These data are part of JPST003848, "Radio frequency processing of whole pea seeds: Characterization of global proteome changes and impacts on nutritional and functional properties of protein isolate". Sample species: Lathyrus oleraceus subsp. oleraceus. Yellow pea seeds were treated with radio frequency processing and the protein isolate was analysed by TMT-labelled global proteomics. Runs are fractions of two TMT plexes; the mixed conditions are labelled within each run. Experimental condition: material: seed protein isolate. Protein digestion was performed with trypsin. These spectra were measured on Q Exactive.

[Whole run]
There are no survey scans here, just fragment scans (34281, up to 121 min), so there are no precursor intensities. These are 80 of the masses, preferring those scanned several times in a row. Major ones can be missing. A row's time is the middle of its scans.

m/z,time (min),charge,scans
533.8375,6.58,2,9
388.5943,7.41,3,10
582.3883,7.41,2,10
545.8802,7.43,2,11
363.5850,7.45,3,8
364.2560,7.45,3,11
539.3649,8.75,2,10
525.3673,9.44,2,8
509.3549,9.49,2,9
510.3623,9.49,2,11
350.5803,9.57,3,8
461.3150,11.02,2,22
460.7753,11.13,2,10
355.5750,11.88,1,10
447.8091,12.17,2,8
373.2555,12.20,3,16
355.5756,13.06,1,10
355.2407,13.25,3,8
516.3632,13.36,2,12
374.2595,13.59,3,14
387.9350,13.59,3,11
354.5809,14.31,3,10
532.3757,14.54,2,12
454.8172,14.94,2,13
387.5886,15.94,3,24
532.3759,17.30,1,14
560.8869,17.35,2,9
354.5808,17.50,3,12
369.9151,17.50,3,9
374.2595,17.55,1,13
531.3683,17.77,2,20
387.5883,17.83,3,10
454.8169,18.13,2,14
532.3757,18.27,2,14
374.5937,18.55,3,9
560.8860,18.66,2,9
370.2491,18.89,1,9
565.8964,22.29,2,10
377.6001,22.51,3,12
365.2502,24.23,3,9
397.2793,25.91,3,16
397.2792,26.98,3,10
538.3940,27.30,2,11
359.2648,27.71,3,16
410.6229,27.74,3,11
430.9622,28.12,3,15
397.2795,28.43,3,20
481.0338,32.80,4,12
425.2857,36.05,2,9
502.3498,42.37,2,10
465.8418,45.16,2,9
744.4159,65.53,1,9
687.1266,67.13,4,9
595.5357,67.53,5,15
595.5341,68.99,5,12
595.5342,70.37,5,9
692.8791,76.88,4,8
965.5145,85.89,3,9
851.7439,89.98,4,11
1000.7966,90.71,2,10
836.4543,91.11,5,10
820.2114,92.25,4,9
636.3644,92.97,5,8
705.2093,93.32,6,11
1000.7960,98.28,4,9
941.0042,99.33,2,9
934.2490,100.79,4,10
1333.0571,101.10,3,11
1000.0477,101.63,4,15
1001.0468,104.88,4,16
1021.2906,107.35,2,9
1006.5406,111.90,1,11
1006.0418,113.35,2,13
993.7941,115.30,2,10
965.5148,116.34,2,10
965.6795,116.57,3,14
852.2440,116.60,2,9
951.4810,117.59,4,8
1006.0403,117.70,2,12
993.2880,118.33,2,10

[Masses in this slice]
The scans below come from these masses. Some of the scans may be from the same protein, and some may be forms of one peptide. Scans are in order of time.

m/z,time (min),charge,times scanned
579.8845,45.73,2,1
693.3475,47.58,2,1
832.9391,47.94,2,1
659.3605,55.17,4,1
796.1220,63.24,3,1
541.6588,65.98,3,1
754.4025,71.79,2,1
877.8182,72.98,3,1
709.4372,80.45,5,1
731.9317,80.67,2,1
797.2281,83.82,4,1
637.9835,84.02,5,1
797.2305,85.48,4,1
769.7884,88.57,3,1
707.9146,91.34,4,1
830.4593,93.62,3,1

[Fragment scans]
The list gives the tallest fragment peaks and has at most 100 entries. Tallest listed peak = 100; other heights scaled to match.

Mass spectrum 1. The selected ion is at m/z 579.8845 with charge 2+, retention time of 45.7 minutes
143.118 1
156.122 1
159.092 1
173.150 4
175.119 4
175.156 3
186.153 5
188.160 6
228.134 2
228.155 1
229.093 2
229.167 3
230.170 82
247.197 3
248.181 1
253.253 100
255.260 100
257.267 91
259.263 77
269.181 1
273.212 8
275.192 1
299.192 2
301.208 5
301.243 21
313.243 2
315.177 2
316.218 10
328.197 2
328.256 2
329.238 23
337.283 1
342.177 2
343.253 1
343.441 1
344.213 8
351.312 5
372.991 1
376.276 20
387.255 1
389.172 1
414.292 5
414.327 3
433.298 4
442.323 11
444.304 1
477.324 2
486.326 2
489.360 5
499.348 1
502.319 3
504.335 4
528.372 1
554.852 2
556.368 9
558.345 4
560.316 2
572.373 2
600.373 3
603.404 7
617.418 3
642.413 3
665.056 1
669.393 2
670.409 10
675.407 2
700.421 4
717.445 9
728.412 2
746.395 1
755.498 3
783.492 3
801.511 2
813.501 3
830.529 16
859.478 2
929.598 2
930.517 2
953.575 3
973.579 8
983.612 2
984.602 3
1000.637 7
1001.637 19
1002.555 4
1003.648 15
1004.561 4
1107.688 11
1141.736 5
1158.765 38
Peptide: [TMT6plex]-IVNVAGK[TMT6plex] (0.75)
Source protein: Glutamate receptor (KIW84_015353, A0A9D5H0I2), if the peptide is right
Annotation: [(230.17, "whole tag"), (1158.77, "p"), (376.28, "y1"), (442.32, "b2"), (717.45, "y5"), (556.37, "b3"), (603.40, "y4"), (433.30, "y2"), (504.34, "y3"), (700.42, "y5-NH3"), (755.50, "a6"), (783.49, "b6"), (414.33, "a2"), (486.33, "y3-H2O"), (528.37, "a3"), (343.25, "b1")]

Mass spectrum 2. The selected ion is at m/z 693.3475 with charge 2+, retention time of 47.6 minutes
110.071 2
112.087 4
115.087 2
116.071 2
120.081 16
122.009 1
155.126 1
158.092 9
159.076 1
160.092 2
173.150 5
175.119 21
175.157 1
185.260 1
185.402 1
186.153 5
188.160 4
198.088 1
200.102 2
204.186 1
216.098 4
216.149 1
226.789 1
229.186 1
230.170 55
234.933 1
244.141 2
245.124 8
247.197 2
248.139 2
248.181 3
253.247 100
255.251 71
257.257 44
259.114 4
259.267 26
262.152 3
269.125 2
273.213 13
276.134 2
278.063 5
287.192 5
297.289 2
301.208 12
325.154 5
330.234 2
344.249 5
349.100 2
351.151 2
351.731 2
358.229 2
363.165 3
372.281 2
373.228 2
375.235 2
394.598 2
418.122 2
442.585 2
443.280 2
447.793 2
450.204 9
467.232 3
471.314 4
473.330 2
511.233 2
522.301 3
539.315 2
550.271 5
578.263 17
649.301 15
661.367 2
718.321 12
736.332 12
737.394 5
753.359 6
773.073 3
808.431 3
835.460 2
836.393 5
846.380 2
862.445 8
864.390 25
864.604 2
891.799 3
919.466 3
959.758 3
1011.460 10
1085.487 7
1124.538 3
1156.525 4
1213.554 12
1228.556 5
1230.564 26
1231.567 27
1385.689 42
Peptide: [+229.1629]-AC[+45.9877]QASQFISR (0.90)
Source protein: Mitochondrial ATP synthase subunit G protein (KIW84_070559, A0A9D4ZUL7)
Annotation: [(230.17, "whole tag"), (1385.69, "p"), (864.39, "b6"), (175.12, "y1"), (578.26, "b3"), (120.08, "imm(F)"), (649.30, "b4"), (273.21, "a1"), (718.32, "b5-H2O"), (301.21, "b1"), (736.33, "b5"), (1011.46, "b7"), (158.09, "y1-NH3"), (450.20, "b2"), (245.12, "y2-NH3"), (1085.49, "y9"), (836.39, "a6"), (550.27, "a3"), (737.39, "y6"), (112.09, "imm(R-NH3)"), (1124.54, "b8"), (919.47, "y8-NH3"), (363.17, "internal-SQF"), (262.15, "y2"), (808.43, "y7"), (522.30, "y4"), (846.38, "b6-H2O"), (375.24, "y3"), (349.10, "internal-C[+45.9877]QA"), (244.14, "y2-H2O")]

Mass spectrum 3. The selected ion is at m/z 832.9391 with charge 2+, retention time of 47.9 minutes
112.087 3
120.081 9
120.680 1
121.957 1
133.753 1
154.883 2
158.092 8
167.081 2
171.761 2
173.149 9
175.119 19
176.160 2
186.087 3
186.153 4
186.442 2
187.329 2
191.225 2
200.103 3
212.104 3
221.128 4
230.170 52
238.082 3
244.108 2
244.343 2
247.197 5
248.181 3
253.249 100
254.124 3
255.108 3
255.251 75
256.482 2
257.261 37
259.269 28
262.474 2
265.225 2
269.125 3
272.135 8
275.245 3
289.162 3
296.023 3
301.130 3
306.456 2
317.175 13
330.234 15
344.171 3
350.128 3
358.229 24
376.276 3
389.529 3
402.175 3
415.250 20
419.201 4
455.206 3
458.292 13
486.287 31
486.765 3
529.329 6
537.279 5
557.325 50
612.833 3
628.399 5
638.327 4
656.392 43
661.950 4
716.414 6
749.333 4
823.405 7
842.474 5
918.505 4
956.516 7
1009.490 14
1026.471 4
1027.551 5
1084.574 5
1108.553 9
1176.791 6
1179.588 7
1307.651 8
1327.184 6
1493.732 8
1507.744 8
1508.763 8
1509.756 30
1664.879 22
Peptide: [TMT6plex]-QGAAVWGGATTFNR (0.99)
Source protein: Eukaryotic translation initiation factor 3 subunit B (KIW84_051174, A0A9D4WLU4)
Annotation: [(230.17, "whole tag"), (557.33, "b4"), (656.39, "b5"), (486.29, "b3"), (358.23, "b1"), (1664.88, "p"), (415.25, "b2"), (175.12, "y1"), (330.23, "a1"), (1009.49, "y9"), (458.29, "a3"), (120.08, "imm(F)"), (1108.55, "y10"), (1307.65, "y13"), (272.14, "y2-NH3"), (158.09, "y1-NH3"), (956.52, "b8"), (1179.59, "y11"), (823.41, "y8"), (529.33, "a4"), (628.40, "a5"), (537.28, "y4"), (842.47, "b6"), (1027.55, "b9"), (638.33, "y5"), (419.20, "y3-NH3"), (186.09, "internal-GGA"), (200.10, "internal-GAA"), (112.09, "imm(R-NH3)"), (289.16, "y2"), (301.13, "internal-WGG")]

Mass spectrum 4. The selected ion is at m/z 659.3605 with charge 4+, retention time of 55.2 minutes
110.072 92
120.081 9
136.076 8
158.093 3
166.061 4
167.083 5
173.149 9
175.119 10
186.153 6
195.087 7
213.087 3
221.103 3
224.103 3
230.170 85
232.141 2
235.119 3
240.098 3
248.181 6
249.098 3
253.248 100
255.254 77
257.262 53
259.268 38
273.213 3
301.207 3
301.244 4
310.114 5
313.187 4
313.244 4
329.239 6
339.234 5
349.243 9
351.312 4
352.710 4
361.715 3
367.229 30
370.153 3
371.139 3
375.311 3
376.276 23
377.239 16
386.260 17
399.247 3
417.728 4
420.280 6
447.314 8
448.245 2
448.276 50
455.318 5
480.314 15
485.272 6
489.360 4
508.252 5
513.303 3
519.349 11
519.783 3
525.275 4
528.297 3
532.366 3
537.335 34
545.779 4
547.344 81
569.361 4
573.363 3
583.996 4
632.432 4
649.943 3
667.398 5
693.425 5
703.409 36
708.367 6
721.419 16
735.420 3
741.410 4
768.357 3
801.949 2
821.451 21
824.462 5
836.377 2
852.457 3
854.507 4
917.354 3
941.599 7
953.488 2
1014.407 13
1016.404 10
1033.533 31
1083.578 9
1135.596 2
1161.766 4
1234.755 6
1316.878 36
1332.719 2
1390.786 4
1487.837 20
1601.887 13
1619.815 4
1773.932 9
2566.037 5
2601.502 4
Peptide: [TMT6plex]-FAVIHGDNPK[TMT6plex]PDISIYSM[Oxidation]R (0.98)
Source protein: Eukaryotic translation initiation factor 3 subunit B (KIW84_051174, A0A9D4WLU4)
Annotation: [(110.07, "imm(H)"), (230.17, "whole tag"), (547.34, "b3"), (448.28, "b2"), (1033.53, "y9-CH4SO"), (821.45, "y7-CH4SO"), (1487.84, "y11-CH4SO"), (377.24, "b1"), (1601.89, "y12-CH4SO"), (519.35, "a3"), (175.12, "y1"), (120.08, "imm(F)"), (349.24, "a1"), (1083.58, "b8"), (1773.93, "y14-CH4SO"), (136.08, "imm(Y)"), (420.28, "a2"), (708.37, "y6-CH4SO"), (485.27, "b7++"), (310.11, "internal-HGD"), (667.40, "internal-PK[TMT6plex]PD"), (508.25, "y4-CH4SO"), (854.51, "b6"), (584.00, "b12+++"), (569.36, "internal-NPK[TMT6plex]"), (1390.79, "y10-CH4SO"), (513.30, "b10+++"), (399.25, "b5++"), (158.09, "y1-NH3")]

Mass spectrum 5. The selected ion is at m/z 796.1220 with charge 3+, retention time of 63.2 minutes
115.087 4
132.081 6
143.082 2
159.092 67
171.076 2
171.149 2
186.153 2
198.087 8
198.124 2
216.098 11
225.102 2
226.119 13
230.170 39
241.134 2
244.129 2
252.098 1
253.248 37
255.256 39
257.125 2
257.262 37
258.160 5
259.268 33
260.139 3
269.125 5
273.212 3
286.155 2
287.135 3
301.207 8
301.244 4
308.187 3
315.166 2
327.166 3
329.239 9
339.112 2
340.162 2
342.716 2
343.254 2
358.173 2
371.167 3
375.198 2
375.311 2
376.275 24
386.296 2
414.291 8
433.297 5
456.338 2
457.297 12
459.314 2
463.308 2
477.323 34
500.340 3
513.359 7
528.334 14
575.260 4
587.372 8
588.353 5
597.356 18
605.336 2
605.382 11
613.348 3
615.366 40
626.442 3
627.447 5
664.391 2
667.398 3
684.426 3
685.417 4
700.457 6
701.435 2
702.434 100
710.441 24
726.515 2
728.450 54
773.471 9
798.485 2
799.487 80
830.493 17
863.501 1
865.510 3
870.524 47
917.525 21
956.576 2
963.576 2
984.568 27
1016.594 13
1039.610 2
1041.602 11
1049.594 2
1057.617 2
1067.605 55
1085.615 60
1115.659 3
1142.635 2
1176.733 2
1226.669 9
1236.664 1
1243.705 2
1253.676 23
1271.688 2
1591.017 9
Peptide: [TMT6plex]-VQASIAANTWVVSGAPQTK[TMT6plex] (0.99)
Source protein: Nascent polypeptide-associated complex subunit beta (KIW84_074232, A0A9D4ZXR2)
Annotation: [(702.43, "y4"), (799.49, "b6"), (159.09, "imm(W)"), (1085.62, "b9"), (1067.61, "b9-H2O"), (728.45, "b5"), (870.52, "b7"), (615.37, "b4"), (230.17, "whole tag"), (477.32, "y2"), (984.57, "b8"), (376.28, "y1"), (710.44, "b5-H2O"), (1253.68, "b10-H2O"), (917.53, "y7"), (597.36, "b4-H2O"), (830.49, "y6"), (528.33, "b3"), (1016.59, "y8"), (226.12, "internal-PQ"), (457.30, "b2"), (605.38, "y3"), (216.10, "internal-NT"), (329.24, "b1"), (773.47, "y5"), (587.37, "y3-H2O"), (198.09, "internal-NT-H2O"), (700.46, "a5"), (588.35, "y3-NH3"), (258.16, "internal-WV-CO"), (269.13, "internal-QAS-H2O"), (301.24, "a1"), (115.09, "internal-AA-CO"), (1115.66, "y9"), (287.14, "internal-QAS"), (684.43, "y4-H2O"), (500.34, "a3"), (327.17, "internal-PQT"), (143.08, "internal-AA"), (1057.62, "a9"), (198.12, "internal-PQ-CO"), (257.13, "internal-AAN"), (286.16, "internal-WV"), (459.31, "y2-H2O"), (956.58, "a8"), (244.13, "internal-VSG"), (342.72, "y4-H2O++"), (1271.69, "b10"), (1243.71, "a10"), (315.17, "internal-VSGA"), (358.17, "internal-AANT")]

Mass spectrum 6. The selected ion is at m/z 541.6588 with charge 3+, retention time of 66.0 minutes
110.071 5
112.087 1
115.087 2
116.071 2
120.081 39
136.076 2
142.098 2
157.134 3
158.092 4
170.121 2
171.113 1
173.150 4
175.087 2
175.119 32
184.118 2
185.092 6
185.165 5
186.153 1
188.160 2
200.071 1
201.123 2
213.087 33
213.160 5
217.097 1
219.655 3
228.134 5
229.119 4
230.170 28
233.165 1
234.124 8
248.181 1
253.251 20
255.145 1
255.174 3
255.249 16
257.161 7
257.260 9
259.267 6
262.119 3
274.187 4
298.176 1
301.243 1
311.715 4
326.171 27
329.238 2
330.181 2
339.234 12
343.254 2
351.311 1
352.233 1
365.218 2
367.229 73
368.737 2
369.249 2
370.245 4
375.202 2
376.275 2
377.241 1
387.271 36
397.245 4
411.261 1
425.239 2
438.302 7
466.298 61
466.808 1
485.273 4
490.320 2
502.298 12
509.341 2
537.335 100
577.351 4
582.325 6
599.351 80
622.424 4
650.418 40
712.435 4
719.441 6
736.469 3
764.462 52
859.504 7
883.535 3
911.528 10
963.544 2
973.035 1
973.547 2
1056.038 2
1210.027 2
Peptide: [TMT6plex]-HVALNFLPDLVR (0.99)
Source protein: Importin N-terminal domain-containing protein (KIW84_045479, A0A9D4XN97)
Annotation: [(537.34, "b3"), (599.35, "y5"), (367.23, "b1"), (466.30, "b2"), (764.46, "b5"), (650.42, "b4"), (120.08, "imm(F)"), (387.27, "y3"), (213.09, "internal-PD"), (175.12, "y1"), (230.17, "whole tag"), (326.17, "internal-LPD"), (339.23, "a1"), (502.30, "y4"), (911.53, "b6"), (234.12, "internal-NF-CO"), (859.50, "y7"), (438.30, "a2"), (257.16, "y2-NH3"), (185.09, "internal-PD-CO"), (582.33, "y5-NH3"), (110.07, "imm(H)"), (185.17, "internal-LV-CO"), (228.13, "internal-LN"), (213.16, "internal-LV"), (158.09, "y1-NH3"), (229.12, "internal-DL"), (485.27, "y4-NH3"), (712.44, "y6"), (622.42, "a4"), (370.25, "y3-NH3"), (274.19, "y2"), (736.47, "a5"), (262.12, "internal-NF"), (883.54, "a6"), (509.34, "a3"), (201.12, "internal-DL-CO"), (973.55, "y8"), (375.20, "internal-LNF"), (425.24, "internal-PDLV"), (184.12, "b1++"), (112.09, "imm(R-NH3)"), (171.11, "internal-VA")]

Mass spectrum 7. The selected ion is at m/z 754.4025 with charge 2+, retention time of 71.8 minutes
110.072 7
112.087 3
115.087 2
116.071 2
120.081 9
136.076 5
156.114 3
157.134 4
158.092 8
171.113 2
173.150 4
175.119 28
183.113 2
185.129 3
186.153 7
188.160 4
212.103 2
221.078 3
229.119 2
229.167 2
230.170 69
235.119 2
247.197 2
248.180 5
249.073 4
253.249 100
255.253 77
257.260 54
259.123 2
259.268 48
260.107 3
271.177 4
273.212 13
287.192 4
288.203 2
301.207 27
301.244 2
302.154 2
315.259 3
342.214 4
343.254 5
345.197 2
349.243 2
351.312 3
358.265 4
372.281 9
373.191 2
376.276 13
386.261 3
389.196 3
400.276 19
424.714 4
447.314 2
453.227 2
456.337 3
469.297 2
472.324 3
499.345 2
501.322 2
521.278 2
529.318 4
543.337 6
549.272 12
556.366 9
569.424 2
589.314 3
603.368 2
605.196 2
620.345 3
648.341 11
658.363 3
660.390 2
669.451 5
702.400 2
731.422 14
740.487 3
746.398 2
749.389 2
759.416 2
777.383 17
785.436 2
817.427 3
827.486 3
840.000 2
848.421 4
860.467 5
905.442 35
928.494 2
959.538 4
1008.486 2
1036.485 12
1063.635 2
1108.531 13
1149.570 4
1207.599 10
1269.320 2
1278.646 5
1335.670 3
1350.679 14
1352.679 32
Peptide: [+229.1629]-AVC[+45.9877]VEAGMLALR (0.90)
Source protein: TATA-binding protein (KIW84_015806, A0A9D5H0W8)
Annotation: [(230.17, "whole tag"), (905.44, "b7"), (175.12, "y1"), (301.21, "b1"), (400.28, "b2"), (777.38, "b5"), (731.42, "y7"), (1108.53, "y10"), (273.21, "a1"), (1036.49, "b8"), (549.27, "b3"), (648.34, "b4"), (1207.60, "y11"), (372.28, "a2"), (158.09, "y1-NH3"), (860.47, "y8"), (342.21, "y3-NH3"), (1149.57, "b9"), (271.18, "y2-NH3"), (959.54, "y9"), (848.42, "b6"), (620.35, "a4"), (260.11, "internal-AGM"), (472.32, "y4"), (112.09, "imm(R-NH3)"), (521.28, "a3"), (1008.49, "a8"), (603.37, "y5"), (302.15, "internal-GML"), (749.39, "a5"), (660.39, "y6"), (288.20, "y2"), (373.19, "internal-AGML")]

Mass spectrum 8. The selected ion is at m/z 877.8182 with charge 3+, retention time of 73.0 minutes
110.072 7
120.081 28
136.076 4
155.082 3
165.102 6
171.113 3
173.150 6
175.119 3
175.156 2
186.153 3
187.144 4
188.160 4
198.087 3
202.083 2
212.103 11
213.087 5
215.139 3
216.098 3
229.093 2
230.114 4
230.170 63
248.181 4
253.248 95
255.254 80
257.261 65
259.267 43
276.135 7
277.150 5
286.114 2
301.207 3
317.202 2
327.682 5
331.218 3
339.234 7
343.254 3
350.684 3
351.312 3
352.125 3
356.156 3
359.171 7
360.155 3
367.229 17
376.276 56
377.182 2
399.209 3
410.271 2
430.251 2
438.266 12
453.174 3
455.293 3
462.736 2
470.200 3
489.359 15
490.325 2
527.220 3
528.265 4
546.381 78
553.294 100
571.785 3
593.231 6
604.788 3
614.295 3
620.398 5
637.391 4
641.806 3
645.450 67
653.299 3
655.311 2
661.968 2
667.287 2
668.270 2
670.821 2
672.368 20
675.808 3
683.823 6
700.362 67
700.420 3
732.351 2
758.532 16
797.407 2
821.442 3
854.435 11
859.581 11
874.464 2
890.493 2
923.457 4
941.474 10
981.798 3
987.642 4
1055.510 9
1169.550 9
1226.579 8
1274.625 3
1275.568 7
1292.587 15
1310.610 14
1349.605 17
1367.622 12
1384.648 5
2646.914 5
Peptide: [TMT6plex]-HADFPGSNNGTGLFQTIVGLK[TMT6plex] (0.99)
Source protein: Phosphoribulokinase (KIW84_024088, A0A9D4YIG8)
Annotation: [(553.29, "b3"), (546.38, "y3"), (700.36, "b4"), (645.45, "y4"), (230.17, "whole tag"), (376.28, "y1"), (120.08, "imm(F)"), (672.37, "a4"), (367.23, "b1"), (758.53, "y5"), (489.36, "y2"), (438.27, "b2"), (1367.62, "b12-NH3"), (859.58, "y6"), (212.10, "internal-QT-H2O"), (854.44, "b6"), (941.47, "b7"), (1055.51, "b8"), (1169.55, "b9"), (1226.58, "b10"), (110.07, "imm(H)"), (359.17, "internal-FQT-H2O"), (276.14, "internal-FQ"), (339.23, "a1"), (683.82, "b12-H2O++"), (1384.65, "b12"), (277.15, "b3++"), (923.46, "b7-H2O"), (230.11, "internal-QT"), (987.64, "y7"), (187.14, "internal-TI-CO"), (399.21, "b5++"), (356.16, "internal-PGSN"), (470.20, "internal-PGSNN"), (215.14, "internal-TI"), (350.68, "b4++"), (360.16, "internal-DFP"), (198.09, "internal-GTG-H2O"), (155.08, "internal-PG"), (527.22, "internal-PGSNNG"), (604.79, "b10-H2O++"), (216.10, "internal-GTG"), (171.11, "internal-GL"), (377.18, "internal-FQT"), (410.27, "a2"), (797.41, "b5"), (229.09, "internal-NN"), (286.11, "internal-NNG"), (655.31, "b11-H2O++"), (202.08, "internal-SN")]

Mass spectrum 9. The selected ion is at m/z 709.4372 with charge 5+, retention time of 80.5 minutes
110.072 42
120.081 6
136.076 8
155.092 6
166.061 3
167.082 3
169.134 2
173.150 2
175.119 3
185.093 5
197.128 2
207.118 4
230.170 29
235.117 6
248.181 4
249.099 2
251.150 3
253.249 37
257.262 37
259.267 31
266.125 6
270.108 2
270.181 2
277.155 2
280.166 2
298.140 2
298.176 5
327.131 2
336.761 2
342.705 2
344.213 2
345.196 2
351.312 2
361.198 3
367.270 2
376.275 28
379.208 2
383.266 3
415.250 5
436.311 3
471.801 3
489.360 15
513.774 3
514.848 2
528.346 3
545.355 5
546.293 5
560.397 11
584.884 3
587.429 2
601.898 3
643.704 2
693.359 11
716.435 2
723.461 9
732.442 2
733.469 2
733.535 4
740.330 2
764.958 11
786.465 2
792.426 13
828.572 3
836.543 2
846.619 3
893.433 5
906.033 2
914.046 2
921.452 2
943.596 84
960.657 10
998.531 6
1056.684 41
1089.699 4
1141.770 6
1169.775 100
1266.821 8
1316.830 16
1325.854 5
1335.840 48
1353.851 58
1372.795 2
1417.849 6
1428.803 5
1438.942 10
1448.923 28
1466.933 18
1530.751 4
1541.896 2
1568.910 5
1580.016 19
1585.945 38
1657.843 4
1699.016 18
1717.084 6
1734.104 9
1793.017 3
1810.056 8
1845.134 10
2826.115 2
Peptide: [TMT6plex]-K[TMT6plex]LQDILPSIIHQLGPDNLENLK[TMT6plex]K[TMT6plex] (0.99)
Source protein: Nascent polypeptide-associated complex subunit beta (KIW84_074232, A0A9D4ZXR2)
Annotation: [(1169.78, "b6"), (943.60, "b4"), (1353.85, "b8"), (1335.84, "b8-H2O"), (110.07, "imm(H)"), (1056.68, "b5"), (1585.95, "y10"), (230.17, "whole tag"), (376.28, "y1"), (1448.92, "b9-H2O"), (1580.02, "b10"), (1466.93, "b9"), (1699.02, "y11"), (1316.83, "y7"), (764.96, "y9++"), (1845.13, "b12"), (1438.94, "a9"), (960.66, "y4"), (1810.06, "y12-NH3"), (1266.82, "b7"), (266.13, "internal-HQ"), (1141.77, "a6"), (1717.08, "b11"), (298.18, "internal-LPS"), (185.09, "internal-PS"), (545.36, "y5++"), (1325.85, "a8"), (1568.91, "y10-NH3"), (1089.70, "y5"), (733.54, "y2"), (828.57, "b3"), (601.90, "y6++"), (167.08, "internal-PS-H2O"), (251.15, "internal-IH"), (846.62, "y3"), (327.13, "internal-PDN"), (280.17, "internal-LPS-H2O"), (716.44, "y8++"), (379.21, "internal-IHQ"), (914.05, "y12++"), (270.11, "internal-GPD"), (367.27, "y2++"), (587.43, "b1")]

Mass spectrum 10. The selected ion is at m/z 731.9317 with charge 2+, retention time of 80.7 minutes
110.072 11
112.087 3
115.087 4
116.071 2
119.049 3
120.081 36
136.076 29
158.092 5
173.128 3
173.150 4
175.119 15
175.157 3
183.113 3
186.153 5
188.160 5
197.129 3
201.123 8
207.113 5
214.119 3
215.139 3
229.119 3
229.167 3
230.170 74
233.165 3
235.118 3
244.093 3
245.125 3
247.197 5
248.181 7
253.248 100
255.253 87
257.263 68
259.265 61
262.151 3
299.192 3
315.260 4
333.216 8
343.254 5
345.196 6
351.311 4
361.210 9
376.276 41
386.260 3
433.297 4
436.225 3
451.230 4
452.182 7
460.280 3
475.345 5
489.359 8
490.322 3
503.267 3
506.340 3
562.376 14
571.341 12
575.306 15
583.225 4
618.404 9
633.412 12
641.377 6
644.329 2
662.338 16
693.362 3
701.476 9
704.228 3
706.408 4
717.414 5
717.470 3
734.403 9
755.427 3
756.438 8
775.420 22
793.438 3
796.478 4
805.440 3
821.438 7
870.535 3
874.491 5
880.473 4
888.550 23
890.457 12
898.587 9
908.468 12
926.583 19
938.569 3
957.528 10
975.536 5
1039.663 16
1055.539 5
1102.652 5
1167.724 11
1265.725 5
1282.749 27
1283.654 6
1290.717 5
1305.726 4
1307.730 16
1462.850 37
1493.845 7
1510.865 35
Peptide: [TMT6plex]-MVDSIVTLLSR (0.90)
Source protein: Importin N-terminal domain-containing protein (KIW84_045479, A0A9D4XN97)
Annotation: [(230.17, "whole tag"), (1462.85, "p"), (888.55, "y8"), (775.42, "b5"), (662.34, "b4"), (575.31, "b3"), (175.12, "y1"), (957.53, "b7-H2O"), (361.21, "b1"), (333.22, "a1"), (975.54, "b7"), (874.49, "b6"), (158.09, "y1-NH3"), (1102.65, "y10"), (245.13, "y2-NH3"), (112.09, "imm(R-NH3)"), (262.15, "y2"), (870.54, "y8-H2O"), (460.28, "b2"), (644.33, "b4-H2O")]

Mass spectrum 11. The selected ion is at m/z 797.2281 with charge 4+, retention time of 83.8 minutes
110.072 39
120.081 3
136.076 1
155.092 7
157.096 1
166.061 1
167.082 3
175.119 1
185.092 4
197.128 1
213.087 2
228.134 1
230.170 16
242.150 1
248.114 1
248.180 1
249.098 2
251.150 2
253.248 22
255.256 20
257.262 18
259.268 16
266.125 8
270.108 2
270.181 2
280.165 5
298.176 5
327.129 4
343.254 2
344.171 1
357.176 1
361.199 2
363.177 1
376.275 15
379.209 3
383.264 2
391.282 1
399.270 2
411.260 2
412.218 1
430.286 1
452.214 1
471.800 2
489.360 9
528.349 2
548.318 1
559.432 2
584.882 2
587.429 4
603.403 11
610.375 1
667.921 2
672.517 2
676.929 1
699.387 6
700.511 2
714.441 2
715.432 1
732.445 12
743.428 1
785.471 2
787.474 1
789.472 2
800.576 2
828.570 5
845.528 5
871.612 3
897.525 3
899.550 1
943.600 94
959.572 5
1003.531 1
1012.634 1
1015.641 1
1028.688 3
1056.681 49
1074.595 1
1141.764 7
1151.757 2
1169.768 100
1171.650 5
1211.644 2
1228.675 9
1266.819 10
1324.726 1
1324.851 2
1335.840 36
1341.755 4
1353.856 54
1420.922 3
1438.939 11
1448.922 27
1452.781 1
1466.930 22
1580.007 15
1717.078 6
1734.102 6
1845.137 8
Against scan 9, the neutral mass is about 357.27 Da lighter. Shared peaks include that scan's b6, b7, b8, b9, b10, b11, b12 and y1. Shifted by that mass: scan 9's y3 to 489.36 (y2 here), y4 to 603.40 (y3 here), y5 to 732.45 (y4 here), y7 to 959.57 (y6 here), y10 to 1228.68 (y9 here).
Peptide: [TMT6plex]-K[TMT6plex]LQDILPSIIHQLGPDNLENLK[TMT6plex] (0.99)
Source protein: Nascent polypeptide-associated complex subunit beta (KIW84_074232, A0A9D4ZXR2)
Annotation: [(1169.77, "b6"), (943.60, "b4"), (1353.86, "b8"), (1056.68, "b5"), (110.07, "imm(H)"), (1335.84, "b8-H2O"), (1448.92, "b9-H2O"), (1466.93, "b9"), (230.17, "whole tag"), (1580.01, "b10"), (376.28, "y1"), (732.45, "y4"), (603.40, "y3"), (1438.94, "a9"), (1266.82, "b7"), (489.36, "y2"), (1228.68, "y9"), (266.13, "internal-HQ"), (1845.14, "b12"), (1141.76, "a6"), (1717.08, "b11"), (959.57, "y6"), (1171.65, "y8"), (828.57, "b3"), (298.18, "internal-LPS"), (280.17, "internal-LPS-H2O"), (845.53, "y5"), (587.43, "b1"), (185.09, "internal-PS"), (1341.76, "y10"), (327.13, "internal-PDN"), (1028.69, "a5"), (167.08, "internal-PS-H2O"), (379.21, "internal-IHQ"), (251.15, "internal-IH"), (270.11, "internal-GPD"), (800.58, "a3"), (213.09, "internal-PD"), (700.51, "b2"), (559.43, "a1"), (1151.76, "b6-H2O"), (411.26, "internal-ILPS"), (714.44, "y4-H2O"), (1211.64, "y9-NH3"), (672.52, "a2"), (228.13, "internal-NL"), (157.10, "internal-PS-CO"), (548.32, "internal-PSIIH"), (1324.73, "y10-NH3"), (1452.78, "y11-NH3"), (242.15, "internal-LQ"), (1074.60, "y7"), (357.18, "internal-LQD")]

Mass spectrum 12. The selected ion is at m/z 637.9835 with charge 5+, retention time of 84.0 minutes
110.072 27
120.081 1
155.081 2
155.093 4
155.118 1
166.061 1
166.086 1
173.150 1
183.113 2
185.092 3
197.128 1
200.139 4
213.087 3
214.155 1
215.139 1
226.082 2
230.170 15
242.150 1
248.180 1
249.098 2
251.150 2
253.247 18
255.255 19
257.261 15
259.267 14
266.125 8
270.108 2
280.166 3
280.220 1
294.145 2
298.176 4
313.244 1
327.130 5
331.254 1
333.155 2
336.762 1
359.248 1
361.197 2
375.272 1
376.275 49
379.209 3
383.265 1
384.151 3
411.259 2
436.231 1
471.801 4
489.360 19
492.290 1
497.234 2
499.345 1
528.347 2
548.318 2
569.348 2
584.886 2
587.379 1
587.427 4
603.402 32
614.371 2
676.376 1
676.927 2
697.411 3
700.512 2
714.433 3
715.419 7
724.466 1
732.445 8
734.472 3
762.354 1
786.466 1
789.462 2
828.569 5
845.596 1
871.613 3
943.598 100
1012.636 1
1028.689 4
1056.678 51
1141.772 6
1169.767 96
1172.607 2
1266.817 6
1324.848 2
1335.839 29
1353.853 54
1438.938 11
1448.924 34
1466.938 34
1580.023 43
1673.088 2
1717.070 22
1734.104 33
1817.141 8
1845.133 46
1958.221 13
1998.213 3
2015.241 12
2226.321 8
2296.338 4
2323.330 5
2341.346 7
The same neutral mass as scan 11, at another charge and at about the same time. Recurring here: that scan's b9, b10, b11, b12, y1, y2, y3 and y4.
Peptide: [TMT6plex]-K[TMT6plex]LQDILPSIIHQLGPDNLENLK[TMT6plex] (0.99)
Source protein: Nascent polypeptide-associated complex subunit beta (KIW84_074232, A0A9D4ZXR2)
Annotation: [(943.60, "b4"), (1169.77, "b6"), (1353.85, "b8"), (1056.68, "b5"), (376.28, "y1"), (1845.13, "b12"), (1580.02, "b10"), (1466.94, "b9"), (1448.92, "b9-H2O"), (603.40, "y3"), (1335.84, "b8-H2O"), (110.07, "imm(H)"), (1717.07, "b11"), (489.36, "y2"), (230.17, "whole tag"), (1958.22, "b13"), (2015.24, "b14"), (1438.94, "a9"), (732.45, "y4"), (266.13, "internal-HQ"), (1817.14, "a12"), (2341.35, "b17"), (715.42, "y4-NH3"), (1266.82, "b7"), (1141.77, "a6"), (327.13, "internal-PDN"), (828.57, "b3"), (587.43, "b1"), (298.18, "internal-LPS"), (1028.69, "a5"), (1998.21, "b14-NH3"), (213.09, "internal-PD"), (714.43, "y4-H2O"), (379.21, "internal-IHQ"), (384.15, "internal-GPDN"), (185.09, "internal-PS"), (280.17, "internal-LPS-H2O"), (270.11, "internal-GPD"), (548.32, "internal-PSIIH"), (251.15, "internal-IH"), (700.51, "b2"), (411.26, "internal-ILPS"), (155.08, "internal-GP"), (676.38, "internal-PSIIHQ"), (242.15, "internal-LQ"), (436.23, "internal-HQLG"), (359.25, "y1-NH3"), (214.16, "internal-LQ-CO"), (492.29, "internal-IIHQ")]

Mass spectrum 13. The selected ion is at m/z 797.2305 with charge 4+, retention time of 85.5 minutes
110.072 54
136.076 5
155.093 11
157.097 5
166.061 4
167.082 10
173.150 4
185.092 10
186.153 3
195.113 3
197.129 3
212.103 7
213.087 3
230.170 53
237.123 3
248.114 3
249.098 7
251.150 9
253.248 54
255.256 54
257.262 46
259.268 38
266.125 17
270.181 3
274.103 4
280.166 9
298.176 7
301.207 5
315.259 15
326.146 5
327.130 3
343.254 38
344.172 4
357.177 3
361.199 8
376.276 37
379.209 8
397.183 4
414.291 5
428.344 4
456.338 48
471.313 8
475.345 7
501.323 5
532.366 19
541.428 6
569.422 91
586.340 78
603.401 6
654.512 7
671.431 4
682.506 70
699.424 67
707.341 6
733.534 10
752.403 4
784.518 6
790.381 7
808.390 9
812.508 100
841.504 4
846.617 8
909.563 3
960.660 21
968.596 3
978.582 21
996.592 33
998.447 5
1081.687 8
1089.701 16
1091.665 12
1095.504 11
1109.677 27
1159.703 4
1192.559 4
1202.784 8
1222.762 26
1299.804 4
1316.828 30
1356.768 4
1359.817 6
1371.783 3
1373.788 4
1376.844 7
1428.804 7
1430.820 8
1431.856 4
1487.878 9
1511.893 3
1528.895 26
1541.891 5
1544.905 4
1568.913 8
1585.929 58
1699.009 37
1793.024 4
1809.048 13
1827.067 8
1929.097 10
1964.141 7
Relative to scan 9, this peptide measures about 357.26 Da lighter. Recurring here: scan 9's y1, y2, y3, y4, y5, y7, y10 and y11. Shifted by that mass: scan 9's b3 to 471.31 (b2 here), b4 to 586.34 (b3 here), b5 to 699.42 (b4 here), b6 to 812.51 (b5 here), b7 to 909.56 (b6 here).
Peptide: [TMT6plex]-LQDILPSIIHQLGPDNLENLK[TMT6plex]K[TMT6plex] (0.99)
Source protein: Nascent polypeptide-associated complex subunit beta (KIW84_074232, A0A9D4ZXR2)
Annotation: [(812.51, "b5"), (586.34, "b3"), (699.42, "b4"), (1585.93, "y10"), (110.07, "imm(H)"), (230.17, "whole tag"), (343.25, "b1"), (1699.01, "y11"), (376.28, "y1"), (996.59, "b7"), (1316.83, "y7"), (1109.68, "b8"), (1222.76, "b9"), (1528.90, "y9"), (960.66, "y4"), (978.58, "b7-H2O"), (266.13, "internal-HQ"), (1089.70, "y5"), (315.26, "a1"), (1809.05, "y12-H2O"), (1091.67, "b8-H2O"), (185.09, "internal-PS"), (733.53, "y2"), (167.08, "internal-PS-H2O"), (1487.88, "b11"), (251.15, "internal-IH"), (280.17, "internal-LPS-H2O"), (471.31, "b2"), (379.21, "internal-IHQ"), (1202.78, "y6"), (1081.69, "a8"), (1568.91, "y10-NH3"), (846.62, "y3"), (1827.07, "y12"), (1964.14, "y13"), (298.18, "internal-LPS"), (1359.82, "b10"), (784.52, "a5"), (157.10, "internal-PS-CO"), (671.43, "a4"), (1299.80, "y7-NH3"), (841.50, "y11-NH3++"), (1431.86, "y8"), (327.13, "internal-PDN"), (909.56, "b6"), (357.18, "internal-QDI"), (1511.89, "y9-NH3"), (968.60, "a7"), (213.09, "internal-PD")]

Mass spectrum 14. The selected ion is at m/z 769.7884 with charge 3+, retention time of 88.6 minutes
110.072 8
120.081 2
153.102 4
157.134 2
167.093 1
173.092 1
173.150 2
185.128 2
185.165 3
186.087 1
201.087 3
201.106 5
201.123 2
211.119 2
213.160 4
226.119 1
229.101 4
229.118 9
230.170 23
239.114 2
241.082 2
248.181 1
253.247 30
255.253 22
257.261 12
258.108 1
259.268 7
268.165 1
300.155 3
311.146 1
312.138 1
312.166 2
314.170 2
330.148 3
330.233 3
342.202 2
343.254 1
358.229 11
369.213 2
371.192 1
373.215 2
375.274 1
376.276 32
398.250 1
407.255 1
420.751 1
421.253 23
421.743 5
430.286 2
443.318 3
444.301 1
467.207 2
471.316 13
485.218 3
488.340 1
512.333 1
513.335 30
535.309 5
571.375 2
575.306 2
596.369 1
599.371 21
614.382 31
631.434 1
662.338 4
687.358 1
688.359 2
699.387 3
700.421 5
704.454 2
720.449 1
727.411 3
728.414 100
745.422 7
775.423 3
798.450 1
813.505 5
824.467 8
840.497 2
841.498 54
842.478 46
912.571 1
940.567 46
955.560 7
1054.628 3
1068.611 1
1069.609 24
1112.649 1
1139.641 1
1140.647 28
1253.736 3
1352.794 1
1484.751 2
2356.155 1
Peptide: [TMT6plex]-QIQELVEAIVLPMTHK[TMT6plex] (0.99)
Source protein: TATA-binding protein (KIW84_015806, A0A9D5H0W8)
Annotation: [(728.41, "b4"), (841.50, "b5"), (940.57, "b6"), (842.48, "y5"), (376.28, "y1"), (614.38, "y3"), (513.34, "y2"), (1140.65, "b8"), (1069.61, "b7"), (230.17, "whole tag"), (599.37, "b3"), (471.32, "b2"), (358.23, "b1"), (229.12, "internal-VE"), (824.47, "b5-NH3"), (110.07, "imm(H)"), (745.42, "y4"), (955.56, "y6"), (201.11, "internal-PM-CO"), (700.42, "a4"), (813.51, "a5"), (421.74, "y5++"), (229.10, "internal-PM"), (213.16, "internal-LV"), (185.17, "internal-LV-CO"), (727.41, "y4-H2O"), (1253.74, "b9"), (330.15, "internal-PMT"), (1054.63, "y7"), (201.09, "internal-EA"), (330.23, "a1"), (443.32, "a2"), (300.16, "internal-VEA"), (571.38, "a3"), (239.11, "internal-TH"), (342.20, "internal-ELV"), (157.13, "internal-AI-CO"), (373.22, "y4++"), (185.13, "internal-AI"), (201.12, "internal-VE-CO"), (211.12, "internal-TH-CO"), (467.21, "internal-PMTH"), (314.17, "internal-EAI"), (371.19, "internal-IQE"), (312.14, "internal-PMT-H2O"), (258.11, "internal-QE"), (596.37, "y3-H2O"), (173.09, "internal-EA-CO"), (1352.79, "b10"), (1112.65, "a8"), (912.57, "a6")]

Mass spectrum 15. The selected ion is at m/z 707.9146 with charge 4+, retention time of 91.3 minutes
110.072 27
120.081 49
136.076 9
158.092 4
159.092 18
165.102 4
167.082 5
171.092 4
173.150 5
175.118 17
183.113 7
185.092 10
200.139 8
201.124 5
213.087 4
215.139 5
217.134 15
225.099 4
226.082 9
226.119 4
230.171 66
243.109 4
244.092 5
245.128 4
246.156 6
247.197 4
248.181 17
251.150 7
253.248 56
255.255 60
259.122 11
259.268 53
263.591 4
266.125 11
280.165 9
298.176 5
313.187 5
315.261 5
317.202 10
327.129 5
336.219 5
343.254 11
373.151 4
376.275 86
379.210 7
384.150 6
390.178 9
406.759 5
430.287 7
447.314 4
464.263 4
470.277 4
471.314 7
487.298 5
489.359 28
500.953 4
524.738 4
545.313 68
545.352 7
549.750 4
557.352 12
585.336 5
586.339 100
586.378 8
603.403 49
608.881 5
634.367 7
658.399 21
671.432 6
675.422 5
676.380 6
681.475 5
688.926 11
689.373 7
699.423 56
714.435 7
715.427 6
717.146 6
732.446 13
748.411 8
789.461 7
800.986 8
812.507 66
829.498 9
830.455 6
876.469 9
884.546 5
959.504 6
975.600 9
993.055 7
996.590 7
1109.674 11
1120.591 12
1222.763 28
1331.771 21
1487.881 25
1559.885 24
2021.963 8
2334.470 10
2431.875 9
Against scan 12, the neutral mass is about 357.25 Da lighter. The peaks in common include scan 12's y1, y2, y3 and y4. Moved by the same mass: that scan's b2 to 343.25 (b1 here), b3 to 471.31 (b2 here), b4 to 586.34 (b3 here), b5 to 699.42 (b4 here), b6 to 812.51 (b5 here).
Peptide: [TMT6plex]-LQDILPSIIHQLGPDNLENLK[TMT6plex] (0.99)
Source protein: Nascent polypeptide-associated complex subunit beta (KIW84_074232, A0A9D4ZXR2)
Annotation: [(586.34, "b3"), (376.28, "y1"), (230.17, "whole tag"), (812.51, "b5"), (699.42, "b4"), (603.40, "y3"), (1222.76, "b9"), (489.36, "y2"), (110.07, "imm(H)"), (1487.88, "b11"), (732.45, "y4"), (1109.67, "b8"), (343.25, "b1"), (829.50, "b13++"), (280.17, "internal-LPS-H2O"), (586.38, "y3-NH3"), (800.99, "b12++"), (714.44, "y4-H2O"), (996.59, "b7"), (471.31, "b2"), (379.21, "internal-IHQ"), (671.43, "a4"), (384.15, "internal-GPDN"), (676.38, "internal-PSIIHQ"), (327.13, "internal-PDN"), (298.18, "internal-LPS"), (315.26, "a1")]

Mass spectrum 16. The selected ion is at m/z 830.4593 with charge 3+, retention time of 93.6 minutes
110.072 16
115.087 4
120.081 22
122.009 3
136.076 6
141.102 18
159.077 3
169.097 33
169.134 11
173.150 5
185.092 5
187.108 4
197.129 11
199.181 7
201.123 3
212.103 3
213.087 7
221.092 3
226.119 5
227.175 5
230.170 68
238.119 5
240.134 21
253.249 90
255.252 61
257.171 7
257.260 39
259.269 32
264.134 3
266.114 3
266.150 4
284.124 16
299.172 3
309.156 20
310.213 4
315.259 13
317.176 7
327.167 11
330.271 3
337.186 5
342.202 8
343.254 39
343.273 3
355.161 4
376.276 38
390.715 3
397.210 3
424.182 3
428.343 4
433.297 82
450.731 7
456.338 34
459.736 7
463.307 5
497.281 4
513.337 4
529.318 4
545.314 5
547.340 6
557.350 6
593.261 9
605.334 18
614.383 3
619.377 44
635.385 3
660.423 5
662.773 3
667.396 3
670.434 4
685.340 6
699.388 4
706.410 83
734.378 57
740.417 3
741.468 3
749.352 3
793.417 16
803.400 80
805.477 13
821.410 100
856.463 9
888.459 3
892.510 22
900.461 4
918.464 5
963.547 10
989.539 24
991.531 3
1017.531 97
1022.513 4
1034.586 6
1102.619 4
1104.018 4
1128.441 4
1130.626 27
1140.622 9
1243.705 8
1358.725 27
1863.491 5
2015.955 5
Peptide: [+229.1629]-LIC[+45.9877]ESPVLLDPAASVSWGK[+229.1629] (0.90)
Source protein: Importin N-terminal domain-containing protein (KIW84_045479, A0A9D4XN97)
Annotation: [(821.41, "b5"), (1017.53, "b7"), (706.41, "y4"), (433.30, "y2"), (803.40, "b5-H2O"), (230.17, "whole tag"), (734.38, "b4"), (619.38, "y3"), (343.25, "b1"), (376.28, "y1"), (456.34, "b2"), (169.10, "internal-PA"), (1130.63, "b8"), (1358.73, "b10"), (989.54, "a7"), (892.51, "y6"), (240.13, "internal-PAA"), (141.10, "internal-PA-CO"), (605.33, "b3"), (284.12, "internal-DPA"), (793.42, "a5"), (805.48, "y5"), (315.26, "a1"), (169.13, "internal-PV-CO"), (197.13, "internal-PV"), (327.17, "internal-PAAS"), (963.55, "y7"), (1243.71, "b9"), (342.20, "internal-LLD"), (199.18, "internal-LL-CO"), (213.09, "internal-DP"), (1034.59, "y8"), (227.18, "internal-LL"), (185.09, "internal-SP"), (918.46, "b6"), (355.16, "internal-DPAA"), (900.46, "b6-H2O"), (187.11, "internal-SV"), (428.34, "a2"), (310.21, "internal-PVL"), (1102.62, "a8"), (159.08, "internal-AS"), (397.21, "internal-LDPA")]

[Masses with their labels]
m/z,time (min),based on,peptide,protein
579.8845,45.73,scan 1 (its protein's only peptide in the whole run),[TMT6plex]-IVNVAGK[TMT6plex] (uncertain),"Glutamate receptor (A0A9D5H0I2), if the peptide is right (rests on one peptide)"
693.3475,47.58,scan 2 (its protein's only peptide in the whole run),[+229.1629]-AC[+45.9877]QASQFISR,Mitochondrial ATP synthase subunit G protein (A0A9D4ZUL7) (rests on one peptide)
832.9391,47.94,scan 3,[TMT6plex]-QGAAVWGGATTFNR,Eukaryotic translation initiation factor 3 subunit B (A0A9D4WLU4)
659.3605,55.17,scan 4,[TMT6plex]-FAVIHGDNPK[TMT6plex]PDISIYSM[Oxidation]R,Eukaryotic translation initiation factor 3 subunit B (A0A9D4WLU4)
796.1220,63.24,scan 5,[TMT6plex]-VQASIAANTWVVSGAPQTK[TMT6plex],Nascent polypeptide-associated complex subunit beta (A0A9D4ZXR2)
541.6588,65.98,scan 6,[TMT6plex]-HVALNFLPDLVR,Importin N-terminal domain-containing protein (A0A9D4XN97)
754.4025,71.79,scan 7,[+229.1629]-AVC[+45.9877]VEAGMLALR,TATA-binding protein (A0A9D5H0W8)
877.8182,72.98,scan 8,[TMT6plex]-HADFPGSNNGTGLFQTIVGLK[TMT6plex],Phosphoribulokinase (A0A9D4YIG8)
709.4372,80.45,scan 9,[TMT6plex]-K[TMT6plex]LQDILPSIIHQLGPDNLENLK[TMT6plex]K[TMT6plex],Nascent polypeptide-associated complex subunit beta (A0A9D4ZXR2)
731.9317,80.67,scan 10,[TMT6plex]-MVDSIVTLLSR,Importin N-terminal domain-containing protein (A0A9D4XN97)
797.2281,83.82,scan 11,[TMT6plex]-K[TMT6plex]LQDILPSIIHQLGPDNLENLK[TMT6plex],Nascent polypeptide-associated complex subunit beta (A0A9D4ZXR2)
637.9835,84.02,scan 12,[TMT6plex]-K[TMT6plex]LQDILPSIIHQLGPDNLENLK[TMT6plex],Nascent polypeptide-associated complex subunit beta (A0A9D4ZXR2)
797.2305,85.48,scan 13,[TMT6plex]-LQDILPSIIHQLGPDNLENLK[TMT6plex]K[TMT6plex],Nascent polypeptide-associated complex subunit beta (A0A9D4ZXR2)
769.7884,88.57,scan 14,[TMT6plex]-QIQELVEAIVLPMTHK[TMT6plex],TATA-binding protein (A0A9D5H0W8)
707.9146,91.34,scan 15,[TMT6plex]-LQDILPSIIHQLGPDNLENLK[TMT6plex],Nascent polypeptide-associated complex subunit beta (A0A9D4ZXR2)
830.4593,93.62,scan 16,[+229.1629]-LIC[+45.9877]ESPVLLDPAASVSWGK[+229.1629],Importin N-terminal domain-containing protein (A0A9D4XN97)

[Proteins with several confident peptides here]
- Scans 3 and 4: 2 peptides of Eukaryotic translation initiation factor 3 subunit B (KIW84_051174, A0A9D4WLU4). These scans cover residues 234-247 and 479-497 of its 719 residues.
- Scans 5, 9, 11, 12, 13 and 15: 5 peptides of Nascent polypeptide-associated complex subunit beta (KIW84_074232, A0A9D4ZXR2). These scans cover residues 99-140 of its 187 residues.
- Scans 6, 10 and 16: 3 peptides of Importin N-terminal domain-containing protein (KIW84_045479, A0A9D4XN97). These scans cover residues 501-512 and 849-878 of its 970 residues.
- Scans 7 and 14: 2 peptides of TATA-binding protein (KIW84_015806, A0A9D5H0W8). These scans cover residues 178-193 and 382-393 of its 423 residues.